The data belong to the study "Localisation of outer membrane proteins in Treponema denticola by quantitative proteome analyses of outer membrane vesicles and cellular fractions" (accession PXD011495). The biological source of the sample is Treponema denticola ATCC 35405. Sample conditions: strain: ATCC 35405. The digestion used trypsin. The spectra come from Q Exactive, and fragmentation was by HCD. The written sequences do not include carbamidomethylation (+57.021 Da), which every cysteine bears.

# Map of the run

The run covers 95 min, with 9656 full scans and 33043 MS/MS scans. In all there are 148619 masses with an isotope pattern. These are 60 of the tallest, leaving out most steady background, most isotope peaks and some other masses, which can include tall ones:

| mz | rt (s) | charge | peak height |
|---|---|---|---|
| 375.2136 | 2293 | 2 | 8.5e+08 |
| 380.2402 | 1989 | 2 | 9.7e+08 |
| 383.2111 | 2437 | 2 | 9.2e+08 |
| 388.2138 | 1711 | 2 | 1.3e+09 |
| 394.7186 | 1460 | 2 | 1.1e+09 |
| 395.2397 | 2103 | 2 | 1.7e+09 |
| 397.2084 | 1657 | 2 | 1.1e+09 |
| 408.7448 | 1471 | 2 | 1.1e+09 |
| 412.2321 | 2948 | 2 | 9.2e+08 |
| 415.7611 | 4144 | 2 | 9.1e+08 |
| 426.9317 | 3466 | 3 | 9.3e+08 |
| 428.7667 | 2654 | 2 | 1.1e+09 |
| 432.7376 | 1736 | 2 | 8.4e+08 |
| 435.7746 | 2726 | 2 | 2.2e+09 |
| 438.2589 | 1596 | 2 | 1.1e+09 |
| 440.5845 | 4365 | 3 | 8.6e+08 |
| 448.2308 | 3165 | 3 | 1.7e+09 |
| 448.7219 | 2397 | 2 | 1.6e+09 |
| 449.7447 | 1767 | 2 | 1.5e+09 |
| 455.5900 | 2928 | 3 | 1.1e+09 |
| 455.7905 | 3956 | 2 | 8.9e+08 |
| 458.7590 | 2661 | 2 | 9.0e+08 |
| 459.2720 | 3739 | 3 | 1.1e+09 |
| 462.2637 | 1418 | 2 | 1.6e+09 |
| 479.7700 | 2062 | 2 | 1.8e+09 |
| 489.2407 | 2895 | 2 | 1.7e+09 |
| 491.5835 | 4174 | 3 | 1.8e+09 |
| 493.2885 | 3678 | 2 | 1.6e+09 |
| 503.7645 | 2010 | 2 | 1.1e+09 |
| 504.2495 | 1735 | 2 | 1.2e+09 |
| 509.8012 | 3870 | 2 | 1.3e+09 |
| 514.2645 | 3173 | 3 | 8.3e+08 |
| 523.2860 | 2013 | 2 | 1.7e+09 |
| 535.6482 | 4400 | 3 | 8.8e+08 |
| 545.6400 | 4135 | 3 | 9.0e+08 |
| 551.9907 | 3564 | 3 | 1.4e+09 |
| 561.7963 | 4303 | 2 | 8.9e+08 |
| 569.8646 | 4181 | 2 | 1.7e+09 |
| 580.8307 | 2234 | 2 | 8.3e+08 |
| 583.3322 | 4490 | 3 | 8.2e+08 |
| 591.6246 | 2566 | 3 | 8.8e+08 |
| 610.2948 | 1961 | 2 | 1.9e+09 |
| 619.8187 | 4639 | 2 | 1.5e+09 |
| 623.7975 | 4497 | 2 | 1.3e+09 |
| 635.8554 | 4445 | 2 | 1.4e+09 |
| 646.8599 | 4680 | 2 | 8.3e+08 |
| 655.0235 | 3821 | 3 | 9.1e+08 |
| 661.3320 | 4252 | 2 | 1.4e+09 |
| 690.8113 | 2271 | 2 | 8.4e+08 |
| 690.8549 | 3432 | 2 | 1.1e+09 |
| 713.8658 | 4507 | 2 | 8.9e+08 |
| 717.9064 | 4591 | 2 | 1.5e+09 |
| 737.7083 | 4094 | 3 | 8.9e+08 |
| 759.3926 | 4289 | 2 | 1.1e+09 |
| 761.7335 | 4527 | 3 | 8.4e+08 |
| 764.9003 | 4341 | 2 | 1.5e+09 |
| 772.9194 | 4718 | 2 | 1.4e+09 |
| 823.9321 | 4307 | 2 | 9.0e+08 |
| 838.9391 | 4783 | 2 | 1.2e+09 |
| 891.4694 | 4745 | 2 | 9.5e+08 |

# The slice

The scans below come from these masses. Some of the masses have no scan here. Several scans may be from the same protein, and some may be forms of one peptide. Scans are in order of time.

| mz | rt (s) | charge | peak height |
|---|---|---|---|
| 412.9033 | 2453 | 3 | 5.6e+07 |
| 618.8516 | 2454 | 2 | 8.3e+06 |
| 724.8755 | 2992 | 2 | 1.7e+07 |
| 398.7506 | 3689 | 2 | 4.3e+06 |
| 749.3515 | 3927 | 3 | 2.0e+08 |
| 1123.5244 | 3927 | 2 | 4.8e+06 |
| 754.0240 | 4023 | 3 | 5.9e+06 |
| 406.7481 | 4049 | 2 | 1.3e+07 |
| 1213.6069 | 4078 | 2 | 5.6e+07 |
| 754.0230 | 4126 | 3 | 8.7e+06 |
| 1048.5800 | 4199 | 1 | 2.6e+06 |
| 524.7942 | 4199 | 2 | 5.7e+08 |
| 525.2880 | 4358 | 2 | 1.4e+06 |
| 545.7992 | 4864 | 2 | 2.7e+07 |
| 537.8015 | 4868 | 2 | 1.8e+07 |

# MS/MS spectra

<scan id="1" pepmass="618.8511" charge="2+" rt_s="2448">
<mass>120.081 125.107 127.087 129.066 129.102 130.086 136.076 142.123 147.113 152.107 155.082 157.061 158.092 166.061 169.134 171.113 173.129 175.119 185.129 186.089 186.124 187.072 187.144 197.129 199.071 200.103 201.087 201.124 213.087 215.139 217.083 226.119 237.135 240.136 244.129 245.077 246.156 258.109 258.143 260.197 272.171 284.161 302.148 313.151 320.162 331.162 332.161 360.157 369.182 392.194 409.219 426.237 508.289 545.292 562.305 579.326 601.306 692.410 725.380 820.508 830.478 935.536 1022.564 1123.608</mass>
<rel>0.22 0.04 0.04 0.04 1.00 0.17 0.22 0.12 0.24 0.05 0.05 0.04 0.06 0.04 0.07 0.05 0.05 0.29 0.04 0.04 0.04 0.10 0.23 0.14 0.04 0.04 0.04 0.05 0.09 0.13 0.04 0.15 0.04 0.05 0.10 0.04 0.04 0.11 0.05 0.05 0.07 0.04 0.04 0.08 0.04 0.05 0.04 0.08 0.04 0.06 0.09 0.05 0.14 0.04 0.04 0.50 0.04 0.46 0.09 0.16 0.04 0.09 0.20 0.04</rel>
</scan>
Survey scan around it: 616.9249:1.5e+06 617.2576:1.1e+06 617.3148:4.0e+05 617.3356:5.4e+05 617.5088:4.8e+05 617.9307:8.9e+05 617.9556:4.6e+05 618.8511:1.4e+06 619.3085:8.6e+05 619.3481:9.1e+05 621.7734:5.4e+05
Proposed peptide: LTSDKLAVYAR
ID confidence: 99%
Protein: Pyruvate ferredoxin/flavodoxin oxidoreductase family protein (TDE_0665, Q73PY0)
Ions assigned: y1 = 175.119; y2 = 246.156; y3 = 409.219; y4 = 508.289; y5 = 579.326; y6 = 692.410; y7 = 820.508; y8 = 935.536; y9 = 1022.564; y10 = 1123.608; y10++ = 562.305; b2 = 215.139; b5 = 545.292; y1-NH3 = 158.092; y3-NH3 = 392.194; b2-H2O = 197.129; b3-H2O = 284.161; a2 = 187.144; internal AV = 171.113; internal LA = 185.129; internal DK = 244.129; internal SDK-H2O = 313.151; internal SDK = 331.162; imm. Y = 136.076

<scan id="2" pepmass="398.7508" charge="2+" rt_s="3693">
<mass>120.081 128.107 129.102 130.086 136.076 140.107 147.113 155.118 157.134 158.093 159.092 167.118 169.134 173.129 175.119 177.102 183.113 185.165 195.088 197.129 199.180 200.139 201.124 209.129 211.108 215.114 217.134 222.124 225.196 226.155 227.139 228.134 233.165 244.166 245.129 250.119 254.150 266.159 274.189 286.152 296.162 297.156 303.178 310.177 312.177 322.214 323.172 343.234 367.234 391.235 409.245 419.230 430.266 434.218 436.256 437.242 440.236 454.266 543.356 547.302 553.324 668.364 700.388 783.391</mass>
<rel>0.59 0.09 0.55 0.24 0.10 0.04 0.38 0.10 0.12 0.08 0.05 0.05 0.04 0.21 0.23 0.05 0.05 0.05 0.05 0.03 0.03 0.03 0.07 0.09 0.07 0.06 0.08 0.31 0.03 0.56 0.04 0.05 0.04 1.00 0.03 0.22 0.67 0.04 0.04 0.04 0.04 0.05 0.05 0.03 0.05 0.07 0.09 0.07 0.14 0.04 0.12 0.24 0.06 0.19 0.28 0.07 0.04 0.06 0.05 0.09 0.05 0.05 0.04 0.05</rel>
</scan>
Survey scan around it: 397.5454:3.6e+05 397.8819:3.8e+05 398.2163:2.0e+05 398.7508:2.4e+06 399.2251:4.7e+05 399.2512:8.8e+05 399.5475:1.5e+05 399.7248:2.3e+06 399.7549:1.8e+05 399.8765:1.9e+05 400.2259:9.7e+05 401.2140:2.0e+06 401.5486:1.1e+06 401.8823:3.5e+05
Proposed peptide: [Delta:H(2)C(2)]-LNLSVPK
ID confidence: 90%
Protein: Pyruvate ferredoxin/flavodoxin oxidoreductase family protein (TDE_0665, Q73PY0)
Ions assigned: y1 = 147.113; y2 = 244.166; y3 = 343.234; y4 = 430.266; y5 = 543.356; b1 = 140.107; b2 = 254.150; b3 = 367.234; b4 = 454.266; y1-H2O = 129.102; y1-NH3 = 130.086; y2-NH3 = 227.139; b4-H2O = 436.256; b4-NH3 = 437.242; a2 = 226.155; internal VP-CO = 169.134; internal LS-CO = 173.129; internal LS-H2O = 183.113; internal VP = 197.129; internal NL-CO = 200.139; internal LS = 201.124; internal NL = 228.134

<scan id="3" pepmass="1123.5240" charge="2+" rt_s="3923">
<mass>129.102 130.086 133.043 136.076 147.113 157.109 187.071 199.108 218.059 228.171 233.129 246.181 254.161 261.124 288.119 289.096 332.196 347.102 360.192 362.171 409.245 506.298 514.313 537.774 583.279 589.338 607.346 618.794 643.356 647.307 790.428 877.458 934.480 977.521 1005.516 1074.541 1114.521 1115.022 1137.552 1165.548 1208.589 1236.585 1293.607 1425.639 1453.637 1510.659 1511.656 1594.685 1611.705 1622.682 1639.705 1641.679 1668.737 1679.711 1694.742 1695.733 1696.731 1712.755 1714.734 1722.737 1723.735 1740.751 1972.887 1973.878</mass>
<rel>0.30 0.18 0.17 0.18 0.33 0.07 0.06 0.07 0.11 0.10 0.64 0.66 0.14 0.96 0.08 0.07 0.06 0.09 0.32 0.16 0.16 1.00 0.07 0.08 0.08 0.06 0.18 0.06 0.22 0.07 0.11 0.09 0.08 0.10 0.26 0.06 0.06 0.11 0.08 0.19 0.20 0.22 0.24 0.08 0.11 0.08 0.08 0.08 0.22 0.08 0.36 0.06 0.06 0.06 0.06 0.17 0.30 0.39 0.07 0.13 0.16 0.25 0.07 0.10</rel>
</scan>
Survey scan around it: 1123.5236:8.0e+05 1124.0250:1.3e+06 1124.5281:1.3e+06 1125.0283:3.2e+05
Proposed peptide: RPLFEFSGACAGCGETPYVK
ID confidence: 99%
Protein: Pyruvate ferredoxin/flavodoxin oxidoreductase family protein (TDE_0665, Q73PY0)
Ions assigned: y1 = 147.113; y2 = 246.181; y3 = 409.245; y4 = 506.298; y5 = 607.346; b2 = 254.161; b4 = 514.313; b5 = 643.356; b6 = 790.428; b7 = 877.458; b8 = 934.480; b9 = 1005.516; b10 = 1165.548; b10++ = 583.279; b11 = 1236.585; b11++ = 618.794; b12 = 1293.607; b12++ = 647.307; b13 = 1453.637; b14 = 1510.659; b15 = 1639.705; b16 = 1740.751; y1-H2O = 129.102; y1-NH3 = 130.086; y2-H2O = 228.171; y5-H2O = 589.338; y16-H2O = 1714.734; b15-NH3 = 1622.682; b16-H2O = 1722.737; b16-NH3 = 1723.735; a9 = 977.521; a10 = 1137.552; a11 = 1208.589; a13 = 1425.639; a15 = 1611.705; a16 = 1712.755; parent-H2O++ = 1114.521; internal GE = 187.071; internal TP = 199.108; internal GC = 218.059; internal PY-CO = 233.129; internal PY = 261.124; internal GET = 288.119; internal GAC = 289.096; internal CGE = 347.102; internal PYV = 360.192; internal TPY = 362.171; imm. C(cam) = 133.043; imm. Y = 136.076; parent-H2O++ isotope = 1115.022; b14 isotope = 1511.656

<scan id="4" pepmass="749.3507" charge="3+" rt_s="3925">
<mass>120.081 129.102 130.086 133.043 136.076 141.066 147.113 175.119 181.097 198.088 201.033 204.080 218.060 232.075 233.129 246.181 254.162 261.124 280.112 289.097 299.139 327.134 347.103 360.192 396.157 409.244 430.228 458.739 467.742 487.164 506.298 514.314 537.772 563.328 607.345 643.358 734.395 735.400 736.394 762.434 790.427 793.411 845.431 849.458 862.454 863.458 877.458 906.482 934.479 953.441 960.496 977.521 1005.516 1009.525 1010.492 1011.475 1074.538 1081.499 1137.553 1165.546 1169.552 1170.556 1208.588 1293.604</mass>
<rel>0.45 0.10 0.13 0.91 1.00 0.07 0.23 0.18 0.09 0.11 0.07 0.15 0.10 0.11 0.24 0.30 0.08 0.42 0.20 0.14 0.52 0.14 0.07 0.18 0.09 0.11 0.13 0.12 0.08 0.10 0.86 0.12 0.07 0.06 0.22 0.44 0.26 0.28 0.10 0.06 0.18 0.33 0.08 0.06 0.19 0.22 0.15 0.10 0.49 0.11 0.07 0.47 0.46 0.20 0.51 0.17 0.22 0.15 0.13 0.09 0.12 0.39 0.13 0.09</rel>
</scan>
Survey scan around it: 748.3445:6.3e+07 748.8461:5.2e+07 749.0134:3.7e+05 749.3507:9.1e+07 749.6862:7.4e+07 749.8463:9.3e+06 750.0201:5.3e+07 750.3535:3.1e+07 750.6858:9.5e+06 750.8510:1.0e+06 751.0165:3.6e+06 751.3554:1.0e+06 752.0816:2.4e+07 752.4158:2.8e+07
Same neutral mass as scan 3, at another charge and at about the same time. Shared peaks include that scan's b9, b10, b12, y1, y2, y3, y4 and y5.
Proposed peptide: RPLFEFSGACAGCGETPYVK
ID confidence: 99%
Protein: Pyruvate ferredoxin/flavodoxin oxidoreductase family protein (TDE_0665, Q73PY0)
Ions assigned: y1 = 147.113; y2 = 246.181; y3 = 409.244; y4 = 506.298; y5 = 607.345; y6 = 736.394; y7 = 793.411; y8 = 953.441; y10 = 1081.499; b2 = 254.162; b4 = 514.314; b5 = 643.358; b6 = 790.427; b7 = 877.458; b8 = 934.479; b8++ = 467.742; b9 = 1005.516; b10 = 1165.546; b12 = 1293.604; y1-H2O = 129.102; y1-NH3 = 130.086; b3-H2O++ = 175.119; b7-H2O++ = 430.228; b8-H2O++ = 458.739; a6 = 762.434; a7 = 849.458; a8 = 906.482; a9 = 977.521; a10 = 1137.553; internal AC-CO = 204.080; internal GC = 218.060; internal AC = 232.075; internal PY-CO = 233.129; internal PY = 261.124; internal GAC = 289.097; internal CGE = 347.103; internal PYV = 360.192; imm. F = 120.081; imm. C(cam) = 133.043; imm. Y = 136.076

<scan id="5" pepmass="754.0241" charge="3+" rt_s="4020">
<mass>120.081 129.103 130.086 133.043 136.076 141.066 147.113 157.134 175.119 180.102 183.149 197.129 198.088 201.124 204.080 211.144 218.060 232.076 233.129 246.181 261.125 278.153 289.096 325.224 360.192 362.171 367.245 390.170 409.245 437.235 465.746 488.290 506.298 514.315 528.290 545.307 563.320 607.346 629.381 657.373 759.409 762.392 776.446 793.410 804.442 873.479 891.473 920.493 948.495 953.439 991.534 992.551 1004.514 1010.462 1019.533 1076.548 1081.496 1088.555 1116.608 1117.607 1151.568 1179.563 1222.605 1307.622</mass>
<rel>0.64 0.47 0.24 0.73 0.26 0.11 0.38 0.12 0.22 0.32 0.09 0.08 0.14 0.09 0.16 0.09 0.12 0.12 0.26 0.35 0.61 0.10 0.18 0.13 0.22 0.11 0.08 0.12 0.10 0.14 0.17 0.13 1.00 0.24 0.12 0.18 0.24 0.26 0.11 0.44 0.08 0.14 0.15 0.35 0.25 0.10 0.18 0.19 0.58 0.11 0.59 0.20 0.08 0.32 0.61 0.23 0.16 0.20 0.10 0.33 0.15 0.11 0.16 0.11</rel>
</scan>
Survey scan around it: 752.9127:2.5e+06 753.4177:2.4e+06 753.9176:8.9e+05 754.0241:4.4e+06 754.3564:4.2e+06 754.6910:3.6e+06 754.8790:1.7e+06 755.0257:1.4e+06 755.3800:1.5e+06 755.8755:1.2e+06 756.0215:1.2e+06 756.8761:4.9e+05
Compared with scan 3, this peptide measures about 14.02 Da heavier. Shared peaks include scan 3's b4, y1, y2, y3, y4 and y5. Moved by the same mass: scan 3's b5 to 657.373, b6 to 804.442, b7 to 891.473, b8 to 948.495, b9 to 1019.533.
Proposed peptide: RPLFE[Methyl]FSGACAGCGETPYVK
ID confidence: 90%
Protein: Pyruvate ferredoxin/flavodoxin oxidoreductase family protein (TDE_0665, Q73PY0)
Ions assigned: y1 = 147.113; y2 = 246.181; y3 = 409.245; y4 = 506.298; y5 = 607.346; y7 = 793.410; y8 = 953.439; y9 = 1010.462; y10 = 1081.496; b3 = 367.245; b4 = 514.315; b5 = 657.373; b6 = 804.442; b7 = 891.473; b8 = 948.495; b9 = 1019.533; b10 = 1179.563; b12 = 1307.622; y1-H2O = 129.103; y1-NH3 = 130.086; y4-H2O = 488.290; b3-H2O++ = 175.119; b7-H2O++ = 437.235; b8-H2O++ = 465.746; a5 = 629.381; a6 = 776.446; a9 = 991.534; a10 = 1151.568; internal PL-CO = 183.149; internal AC-CO = 204.080; internal PL = 211.144; internal GC = 218.060; internal AC = 232.076; internal PY-CO = 233.129; internal PY = 261.125; internal GAC = 289.096; internal PYV = 360.192; internal TPY = 362.171; imm. F = 120.081; imm. C(cam) = 133.043; imm. Y = 136.076

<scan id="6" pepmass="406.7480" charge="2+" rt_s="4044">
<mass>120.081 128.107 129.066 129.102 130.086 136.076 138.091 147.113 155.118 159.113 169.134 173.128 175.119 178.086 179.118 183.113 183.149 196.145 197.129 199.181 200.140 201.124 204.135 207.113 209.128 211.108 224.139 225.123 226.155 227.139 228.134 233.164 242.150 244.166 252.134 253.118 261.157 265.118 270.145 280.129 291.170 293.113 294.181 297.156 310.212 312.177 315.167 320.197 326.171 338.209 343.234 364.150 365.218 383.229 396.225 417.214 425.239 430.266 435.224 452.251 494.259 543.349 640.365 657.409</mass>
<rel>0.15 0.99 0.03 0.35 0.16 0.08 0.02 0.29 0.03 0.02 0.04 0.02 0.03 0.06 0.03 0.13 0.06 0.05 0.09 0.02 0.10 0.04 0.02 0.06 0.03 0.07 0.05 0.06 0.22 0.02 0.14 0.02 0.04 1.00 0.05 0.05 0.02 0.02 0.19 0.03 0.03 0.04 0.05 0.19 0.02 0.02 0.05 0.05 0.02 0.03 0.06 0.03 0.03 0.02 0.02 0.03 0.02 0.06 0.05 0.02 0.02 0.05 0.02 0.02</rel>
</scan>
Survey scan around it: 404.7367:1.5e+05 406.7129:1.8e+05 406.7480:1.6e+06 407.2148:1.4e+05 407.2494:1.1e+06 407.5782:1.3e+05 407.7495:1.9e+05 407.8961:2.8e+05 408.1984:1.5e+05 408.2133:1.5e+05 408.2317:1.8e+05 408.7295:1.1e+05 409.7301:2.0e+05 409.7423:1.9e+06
Compared with scan 2, the neutral mass is about 15.99 Da heavier. Recurring here: scan 2's y1, y2, y3, y4 and y5. Moved by the same mass: that scan's b2 to 270.145, b3 to 383.229.
Proposed peptide: [Acetyl]-LNLSVPK
ID confidence: 85%
Protein: Pyruvate ferredoxin/flavodoxin oxidoreductase family protein (TDE_0665, Q73PY0)
Ions assigned: y1 = 147.113; y2 = 244.166; y3 = 343.234; y4 = 430.266; y5 = 543.349; b2 = 270.145; b3 = 383.229; y1-H2O = 129.102; y1-NH3 = 130.086; y2-H2O = 226.155; y2-NH3 = 227.139; y6-NH3 = 640.365; y6-H2O++ = 320.197; b2-H2O = 252.134; b2-NH3 = 253.118; b3-H2O = 365.218; b4-H2O = 452.251; a1 = 128.107; a2 = 242.150; internal VP-CO = 169.134; internal LS-CO = 173.128; internal LS-H2O = 183.113; internal VP = 197.129; internal NL-CO = 200.140; internal LS = 201.124; internal NL = 228.134; internal NLS-H2O = 297.156; internal NLS = 315.167

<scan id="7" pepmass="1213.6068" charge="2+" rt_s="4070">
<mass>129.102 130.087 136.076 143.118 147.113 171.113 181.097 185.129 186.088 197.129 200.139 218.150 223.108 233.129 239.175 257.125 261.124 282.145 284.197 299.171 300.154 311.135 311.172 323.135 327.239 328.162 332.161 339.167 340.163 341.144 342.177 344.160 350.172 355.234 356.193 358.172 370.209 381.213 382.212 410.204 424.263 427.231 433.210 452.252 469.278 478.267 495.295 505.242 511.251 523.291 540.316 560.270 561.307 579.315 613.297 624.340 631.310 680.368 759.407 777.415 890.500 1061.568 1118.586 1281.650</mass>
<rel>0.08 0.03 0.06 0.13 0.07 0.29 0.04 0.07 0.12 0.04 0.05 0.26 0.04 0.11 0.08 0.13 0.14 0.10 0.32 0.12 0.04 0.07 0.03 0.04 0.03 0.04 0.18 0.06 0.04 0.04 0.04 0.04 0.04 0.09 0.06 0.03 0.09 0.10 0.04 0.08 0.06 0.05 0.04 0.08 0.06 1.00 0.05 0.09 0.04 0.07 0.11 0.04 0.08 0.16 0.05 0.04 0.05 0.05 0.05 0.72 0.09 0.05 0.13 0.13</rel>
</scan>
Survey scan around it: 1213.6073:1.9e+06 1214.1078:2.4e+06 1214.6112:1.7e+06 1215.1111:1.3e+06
Proposed peptide: AVIANATGCSSIYGGNLPTTPYAK
ID confidence: 99%
Protein: Pyruvate ferredoxin/flavodoxin oxidoreductase family protein (TDE_0665, Q73PY0)
Ions assigned: y1 = 147.113; y2 = 218.150; y3 = 381.213; y4 = 478.267; y5 = 579.315; y6 = 680.368; y7 = 777.415; y8 = 890.500; y10 = 1061.568; y11 = 1118.586; y12 = 1281.650; b2 = 171.113; b3 = 284.197; b4 = 355.234; b5 = 469.278; b6 = 540.316; y1-H2O = 129.102; y1-NH3 = 130.087; y2-H2O = 200.139; y5-H2O = 561.307; y7-H2O = 759.407; b5-NH3 = 452.252; b6-NH3 = 523.291; b7-NH3 = 624.340; a2 = 143.118; a4 = 327.239; internal IA = 185.129; internal AN = 186.088; internal PY-CO = 233.129; internal ANA = 257.125; internal PY = 261.124; internal PTT-H2O = 282.145; internal IAN = 299.171; internal PTT = 300.154; internal PYA = 332.161; internal GGNL = 342.177; internal ANAT = 358.172; internal IANA = 370.209; internal GNLP = 382.212; internal TPYA = 433.210; internal PTTPY = 560.270; internal PTTPYA = 631.310; imm. Y = 136.076

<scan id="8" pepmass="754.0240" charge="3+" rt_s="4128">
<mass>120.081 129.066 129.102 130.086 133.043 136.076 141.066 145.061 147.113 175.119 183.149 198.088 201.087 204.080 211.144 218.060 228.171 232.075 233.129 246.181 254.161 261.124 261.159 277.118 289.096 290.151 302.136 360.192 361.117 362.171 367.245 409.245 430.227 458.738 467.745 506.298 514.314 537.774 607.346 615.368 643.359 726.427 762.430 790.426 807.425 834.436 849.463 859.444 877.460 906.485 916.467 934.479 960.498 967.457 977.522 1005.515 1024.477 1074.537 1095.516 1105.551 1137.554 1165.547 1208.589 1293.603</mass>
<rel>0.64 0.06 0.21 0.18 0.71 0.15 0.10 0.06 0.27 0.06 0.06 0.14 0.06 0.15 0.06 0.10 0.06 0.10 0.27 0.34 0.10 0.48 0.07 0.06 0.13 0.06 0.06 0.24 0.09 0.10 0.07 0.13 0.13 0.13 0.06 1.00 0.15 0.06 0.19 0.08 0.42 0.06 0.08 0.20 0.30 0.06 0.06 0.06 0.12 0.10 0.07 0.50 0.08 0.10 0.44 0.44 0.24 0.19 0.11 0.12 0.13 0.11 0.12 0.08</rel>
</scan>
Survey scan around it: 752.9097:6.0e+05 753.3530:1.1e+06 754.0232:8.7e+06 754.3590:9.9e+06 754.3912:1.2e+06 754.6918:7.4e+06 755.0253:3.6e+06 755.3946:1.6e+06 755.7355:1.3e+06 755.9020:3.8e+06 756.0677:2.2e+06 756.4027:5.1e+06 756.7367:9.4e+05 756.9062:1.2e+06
The same precursor as scan 5, but 2 min later. A modification may sit on another residue here, which would move the fragments between the two sites. Recurring here: that scan's b3, b4, y1, y2, y3, y4 and y5.
Proposed peptide: RPLFEFSGACAGCGE[Methyl]TPYVK
ID confidence: 90%
Protein: Pyruvate ferredoxin/flavodoxin oxidoreductase family protein (TDE_0665, Q73PY0)
Ions assigned: y1 = 147.113; y2 = 246.181; y3 = 409.245; y4 = 506.298; y5 = 607.346; y7 = 807.425; y8 = 967.457; y9 = 1024.477; y10 = 1095.516; b2 = 254.161; b3 = 367.245; b4 = 514.314; b5 = 643.359; b6 = 790.426; b7 = 877.460; b8 = 934.479; b8++ = 467.745; b9 = 1005.515; b10 = 1165.547; b12 = 1293.603; y1-H2O = 129.102; y1-NH3 = 130.086; y2-H2O = 228.171; b3-H2O++ = 175.119; b7-H2O = 859.444; b7-H2O++ = 430.227; b8-H2O = 916.467; b8-H2O++ = 458.738; a6 = 762.430; a7 = 849.463; a8 = 906.485; a9 = 977.522; a10 = 1137.554; internal GA = 129.066; internal SG = 145.061; internal PL-CO = 183.149; internal GE[Methyl] = 201.087; internal AC-CO = 204.080; internal PL = 211.144; internal GC = 218.060; internal AC = 232.075; internal PY-CO = 233.129; internal PY = 261.124; internal LF = 261.159; internal FE = 277.118; internal GAC = 289.096; internal GE[Methyl]T = 302.136; internal PYV = 360.192; internal CGE[Methyl] = 361.117; internal TPY = 362.171; imm. F = 120.081; imm. C(cam) = 133.043; imm. Y = 136.076

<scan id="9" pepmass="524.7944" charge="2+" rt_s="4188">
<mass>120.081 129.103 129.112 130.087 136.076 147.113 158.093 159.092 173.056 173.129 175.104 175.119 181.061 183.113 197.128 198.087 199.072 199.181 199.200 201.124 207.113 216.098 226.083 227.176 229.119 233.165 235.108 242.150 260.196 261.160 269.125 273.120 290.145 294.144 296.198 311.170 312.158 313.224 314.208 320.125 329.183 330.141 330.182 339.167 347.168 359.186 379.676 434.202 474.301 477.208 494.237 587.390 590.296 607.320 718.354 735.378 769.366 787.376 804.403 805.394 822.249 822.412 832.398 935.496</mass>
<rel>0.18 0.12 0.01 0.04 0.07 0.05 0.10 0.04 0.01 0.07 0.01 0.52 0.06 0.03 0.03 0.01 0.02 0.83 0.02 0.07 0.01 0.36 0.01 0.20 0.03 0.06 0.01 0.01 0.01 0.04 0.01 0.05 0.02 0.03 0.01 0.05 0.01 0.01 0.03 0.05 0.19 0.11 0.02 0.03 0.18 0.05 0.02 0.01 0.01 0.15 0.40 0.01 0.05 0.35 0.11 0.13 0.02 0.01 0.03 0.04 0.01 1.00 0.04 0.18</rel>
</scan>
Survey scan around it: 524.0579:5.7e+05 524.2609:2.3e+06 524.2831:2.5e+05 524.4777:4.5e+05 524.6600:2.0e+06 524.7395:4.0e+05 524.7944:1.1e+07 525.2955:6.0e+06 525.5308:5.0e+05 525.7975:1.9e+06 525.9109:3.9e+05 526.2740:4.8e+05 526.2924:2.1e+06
Proposed peptide: LLSQLFGDR
ID confidence: 99%
Protein: Pyruvate ferredoxin/flavodoxin oxidoreductase family protein (TDE_0665, Q73PY0)
Ions assigned: y1 = 175.119; y2 = 290.145; y3 = 347.168; y4 = 494.237; y5 = 607.320; y6 = 735.378; y7 = 822.412; y8 = 935.496; b2 = 227.176; b3 = 314.208; y1-NH3 = 158.093; y2-NH3 = 273.120; y3-NH3 = 330.141; y4-NH3 = 477.208; y5-NH3 = 590.296; y6-NH3 = 718.354; y6-H2O++ = 359.186; y7-H2O = 804.403; b3-H2O = 296.198; a2 = 199.181; internal GD = 173.056; internal LS-CO = 173.129; internal LS-H2O = 183.113; internal SQ-H2O = 198.087; internal LS = 201.124; internal SQ = 216.098; internal LF-CO = 233.165; internal QL = 242.150; internal LF = 261.160; internal LSQ-H2O = 311.170; internal FGD = 320.125; internal LSQ = 329.183; imm. F = 120.081

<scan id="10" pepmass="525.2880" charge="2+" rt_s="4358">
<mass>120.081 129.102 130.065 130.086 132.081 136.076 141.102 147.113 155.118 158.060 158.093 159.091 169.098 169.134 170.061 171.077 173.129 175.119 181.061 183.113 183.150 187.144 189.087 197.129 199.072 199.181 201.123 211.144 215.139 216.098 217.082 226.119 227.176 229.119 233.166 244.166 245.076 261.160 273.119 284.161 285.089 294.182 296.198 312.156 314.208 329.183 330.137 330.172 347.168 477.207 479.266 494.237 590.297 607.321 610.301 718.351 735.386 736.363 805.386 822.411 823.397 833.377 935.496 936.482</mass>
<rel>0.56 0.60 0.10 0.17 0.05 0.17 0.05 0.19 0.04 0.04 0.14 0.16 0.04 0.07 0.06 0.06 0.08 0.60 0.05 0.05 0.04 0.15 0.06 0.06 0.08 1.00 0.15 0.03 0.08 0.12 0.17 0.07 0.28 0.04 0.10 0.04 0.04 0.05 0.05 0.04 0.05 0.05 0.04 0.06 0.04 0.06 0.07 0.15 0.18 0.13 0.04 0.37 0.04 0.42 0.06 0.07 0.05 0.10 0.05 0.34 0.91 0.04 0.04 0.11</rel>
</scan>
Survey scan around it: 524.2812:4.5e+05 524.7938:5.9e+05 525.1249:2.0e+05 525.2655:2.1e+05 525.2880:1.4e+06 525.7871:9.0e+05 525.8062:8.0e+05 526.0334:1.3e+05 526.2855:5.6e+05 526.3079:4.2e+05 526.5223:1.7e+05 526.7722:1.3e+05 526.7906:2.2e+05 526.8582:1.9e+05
Compared with scan 9, this peptide measures about 0.99 Da heavier. The peaks in common include that scan's b2, b3, y1, y3, y4 and y5. Shifted by that mass: scan 9's y6 to 736.363, y7 to 823.397, y8 to 936.482.
Proposed peptide: LLSQ[Deamidated]LFGDR
ID confidence: 95%
Protein: Pyruvate ferredoxin/flavodoxin oxidoreductase family protein (TDE_0665, Q73PY0)
Ions assigned: y1 = 175.119; y3 = 347.168; y4 = 494.237; y5 = 607.321; y6 = 736.363; y7 = 823.397; y8 = 936.482; b2 = 227.176; b3 = 314.208; y1-NH3 = 158.093; y2-NH3 = 273.119; y3-NH3 = 330.137; y4-NH3 = 477.207; y5-NH3 = 590.297; y6-H2O = 718.351; y7-H2O = 805.386; b3-H2O = 296.198; a2 = 199.181; internal LS-CO = 173.129; internal LS-H2O = 183.113; internal SQ[Deamidated]-CO = 189.087; internal SQ[Deamidated]-H2O = 199.072; internal LS = 201.123; internal SQ[Deamidated] = 217.082; internal LF-CO = 233.166; internal LF = 261.160; imm. F = 120.081

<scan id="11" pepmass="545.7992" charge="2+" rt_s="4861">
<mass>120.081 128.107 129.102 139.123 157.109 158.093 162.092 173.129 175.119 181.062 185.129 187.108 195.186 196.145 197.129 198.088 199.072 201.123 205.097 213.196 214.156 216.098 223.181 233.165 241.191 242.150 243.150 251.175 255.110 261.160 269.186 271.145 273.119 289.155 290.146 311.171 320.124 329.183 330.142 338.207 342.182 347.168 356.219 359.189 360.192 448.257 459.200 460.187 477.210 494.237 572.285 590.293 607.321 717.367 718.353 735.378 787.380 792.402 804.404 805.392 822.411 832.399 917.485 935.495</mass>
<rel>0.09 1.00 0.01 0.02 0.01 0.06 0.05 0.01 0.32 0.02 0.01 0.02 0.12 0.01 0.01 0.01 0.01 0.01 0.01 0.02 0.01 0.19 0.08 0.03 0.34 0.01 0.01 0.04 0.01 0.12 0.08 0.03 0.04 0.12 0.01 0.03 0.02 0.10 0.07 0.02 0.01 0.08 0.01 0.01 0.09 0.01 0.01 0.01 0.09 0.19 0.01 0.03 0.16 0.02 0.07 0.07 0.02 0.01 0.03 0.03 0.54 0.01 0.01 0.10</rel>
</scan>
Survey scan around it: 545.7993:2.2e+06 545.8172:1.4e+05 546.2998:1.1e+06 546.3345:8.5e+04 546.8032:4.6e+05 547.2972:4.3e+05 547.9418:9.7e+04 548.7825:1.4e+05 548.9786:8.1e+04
Compared with scan 9, the neutral mass is about 42.01 Da heavier. Shared peaks include that scan's y1, y2, y3, y4, y5, y6, y7 and y8. Moved by the same mass: scan 9's b2 to 269.186, b3 to 356.219.
Proposed peptide: [Acetyl]-LLSQLFGDR
ID confidence: 85%
Protein: Pyruvate ferredoxin/flavodoxin oxidoreductase family protein (TDE_0665, Q73PY0)
Ions assigned: y1 = 175.119; y2 = 290.146; y3 = 347.168; y4 = 494.237; y5 = 607.321; y6 = 735.378; y7 = 822.411; y8 = 935.495; b2 = 269.186; b3 = 356.219; y1-H2O = 157.109; y1-NH3 = 158.093; y2-NH3 = 273.119; y3-NH3 = 330.142; y4-NH3 = 477.210; y5-NH3 = 590.293; y6-H2O = 717.367; y6-NH3 = 718.353; y6-H2O++ = 359.189; y7-H2O = 804.404; y7-NH3 = 805.392; y8-H2O = 917.485; b2-H2O = 251.175; b3-H2O = 338.207; a1 = 128.107; a2 = 241.191; internal LS-CO = 173.129; internal SQ-H2O = 198.088; internal LS = 201.123; internal FG = 205.097; internal QL-CO = 214.156; internal SQ = 216.098; internal LF-CO = 233.165; internal QL = 242.150; internal LF = 261.160; internal LSQ-H2O = 311.171; internal FGD = 320.124; internal LSQ = 329.183; imm. F = 120.081

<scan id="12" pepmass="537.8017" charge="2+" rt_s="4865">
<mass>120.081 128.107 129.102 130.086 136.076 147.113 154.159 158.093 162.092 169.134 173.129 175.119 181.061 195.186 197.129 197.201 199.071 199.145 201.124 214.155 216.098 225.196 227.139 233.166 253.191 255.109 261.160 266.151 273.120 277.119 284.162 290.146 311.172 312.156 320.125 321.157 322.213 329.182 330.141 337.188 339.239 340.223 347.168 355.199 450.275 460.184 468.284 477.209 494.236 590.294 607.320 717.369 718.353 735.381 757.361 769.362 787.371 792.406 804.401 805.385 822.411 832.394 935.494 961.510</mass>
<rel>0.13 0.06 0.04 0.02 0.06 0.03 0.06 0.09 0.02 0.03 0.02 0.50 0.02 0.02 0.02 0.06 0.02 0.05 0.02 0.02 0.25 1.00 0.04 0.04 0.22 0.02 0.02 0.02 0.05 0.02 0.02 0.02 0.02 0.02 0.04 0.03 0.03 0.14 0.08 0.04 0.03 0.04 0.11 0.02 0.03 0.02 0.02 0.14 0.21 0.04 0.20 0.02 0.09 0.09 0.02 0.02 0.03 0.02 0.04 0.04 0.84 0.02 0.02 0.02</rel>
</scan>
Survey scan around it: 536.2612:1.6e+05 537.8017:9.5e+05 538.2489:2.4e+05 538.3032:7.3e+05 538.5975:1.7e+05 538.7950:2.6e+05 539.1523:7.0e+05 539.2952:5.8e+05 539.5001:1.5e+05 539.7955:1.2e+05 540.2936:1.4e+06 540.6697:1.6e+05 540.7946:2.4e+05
Compared with scan 9, the neutral mass is about 26.01 Da heavier. The peaks in common include that scan's y1, y2, y3, y4, y5, y6, y7 and y8. Shifted by that mass: that scan's b2 to 253.191, b3 to 340.223.
Proposed peptide: [Delta:H(2)C(2)]-LLSQLFGDR
ID confidence: 85%
Protein: Pyruvate ferredoxin/flavodoxin oxidoreductase family protein (TDE_0665, Q73PY0)
Ions assigned: y1 = 175.119; y2 = 290.146; y3 = 347.168; y4 = 494.236; y5 = 607.320; y6 = 735.381; y7 = 822.411; y8 = 935.494; b2 = 253.191; b3 = 340.223; b4 = 468.284; y1-NH3 = 158.093; y2-NH3 = 273.120; y3-NH3 = 330.141; y4-NH3 = 477.209; y5-NH3 = 590.294; y6-H2O = 717.369; y6-NH3 = 718.353; y7-H2O = 804.401; y7-NH3 = 805.385; b3-H2O = 322.213; b4-H2O = 450.275; a2 = 225.196; internal LS-CO = 173.129; internal LS = 201.124; internal SQ = 216.098; internal LF-CO = 233.166; internal LF = 261.160; internal LSQ-H2O = 311.172; internal FGD = 320.125; internal LSQ = 329.182; imm. F = 120.081

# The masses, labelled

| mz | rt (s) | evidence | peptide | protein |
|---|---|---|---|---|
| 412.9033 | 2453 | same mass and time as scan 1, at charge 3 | LTSDKLAVYAR | Pyruvate ferredoxin/flavodoxin oxidoreductase family protein (Q73PY0) |
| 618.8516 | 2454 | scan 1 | LTSDKLAVYAR | Pyruvate ferredoxin/flavodoxin oxidoreductase family protein (Q73PY0) |
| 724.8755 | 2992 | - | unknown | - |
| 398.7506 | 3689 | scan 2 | [Delta:H(2)C(2)]-LNLSVPK | Pyruvate ferredoxin/flavodoxin oxidoreductase family protein (Q73PY0) |
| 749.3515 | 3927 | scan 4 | RPLFEFSGACAGCGETPYVK | Pyruvate ferredoxin/flavodoxin oxidoreductase family protein (Q73PY0) |
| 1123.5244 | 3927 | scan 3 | RPLFEFSGACAGCGETPYVK | Pyruvate ferredoxin/flavodoxin oxidoreductase family protein (Q73PY0) |
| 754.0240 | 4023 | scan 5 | RPLFE[Methyl]FSGACAGCGETPYVK | Pyruvate ferredoxin/flavodoxin oxidoreductase family protein (Q73PY0) |
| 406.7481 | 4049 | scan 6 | [Acetyl]-LNLSVPK | Pyruvate ferredoxin/flavodoxin oxidoreductase family protein (Q73PY0) |
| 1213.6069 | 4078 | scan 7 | AVIANATGCSSIYGGNLPTTPYAK | Pyruvate ferredoxin/flavodoxin oxidoreductase family protein (Q73PY0) |
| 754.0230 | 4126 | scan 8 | RPLFEFSGACAGCGE[Methyl]TPYVK | Pyruvate ferredoxin/flavodoxin oxidoreductase family protein (Q73PY0) |
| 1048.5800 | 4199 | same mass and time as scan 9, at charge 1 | LLSQLFGDR | Pyruvate ferredoxin/flavodoxin oxidoreductase family protein (Q73PY0) |
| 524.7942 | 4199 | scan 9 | LLSQLFGDR | Pyruvate ferredoxin/flavodoxin oxidoreductase family protein (Q73PY0) |
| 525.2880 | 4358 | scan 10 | LLSQ[Deamidated]LFGDR | Pyruvate ferredoxin/flavodoxin oxidoreductase family protein (Q73PY0) |
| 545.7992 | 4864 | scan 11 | [Acetyl]-LLSQLFGDR | Pyruvate ferredoxin/flavodoxin oxidoreductase family protein (Q73PY0) |
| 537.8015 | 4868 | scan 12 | [Delta:H(2)C(2)]-LLSQLFGDR | Pyruvate ferredoxin/flavodoxin oxidoreductase family protein (Q73PY0) |

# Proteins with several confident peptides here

- Scans 1, 2, 3, 4, 5, 6, 7, 8, 9, 10, 11 and 12: 5 peptides of Pyruvate ferredoxin/flavodoxin oxidoreductase family protein (TDE_0665, Q73PY0). These scans cover residues 807-813, 819-871 and 897-907 of its 1186 residues.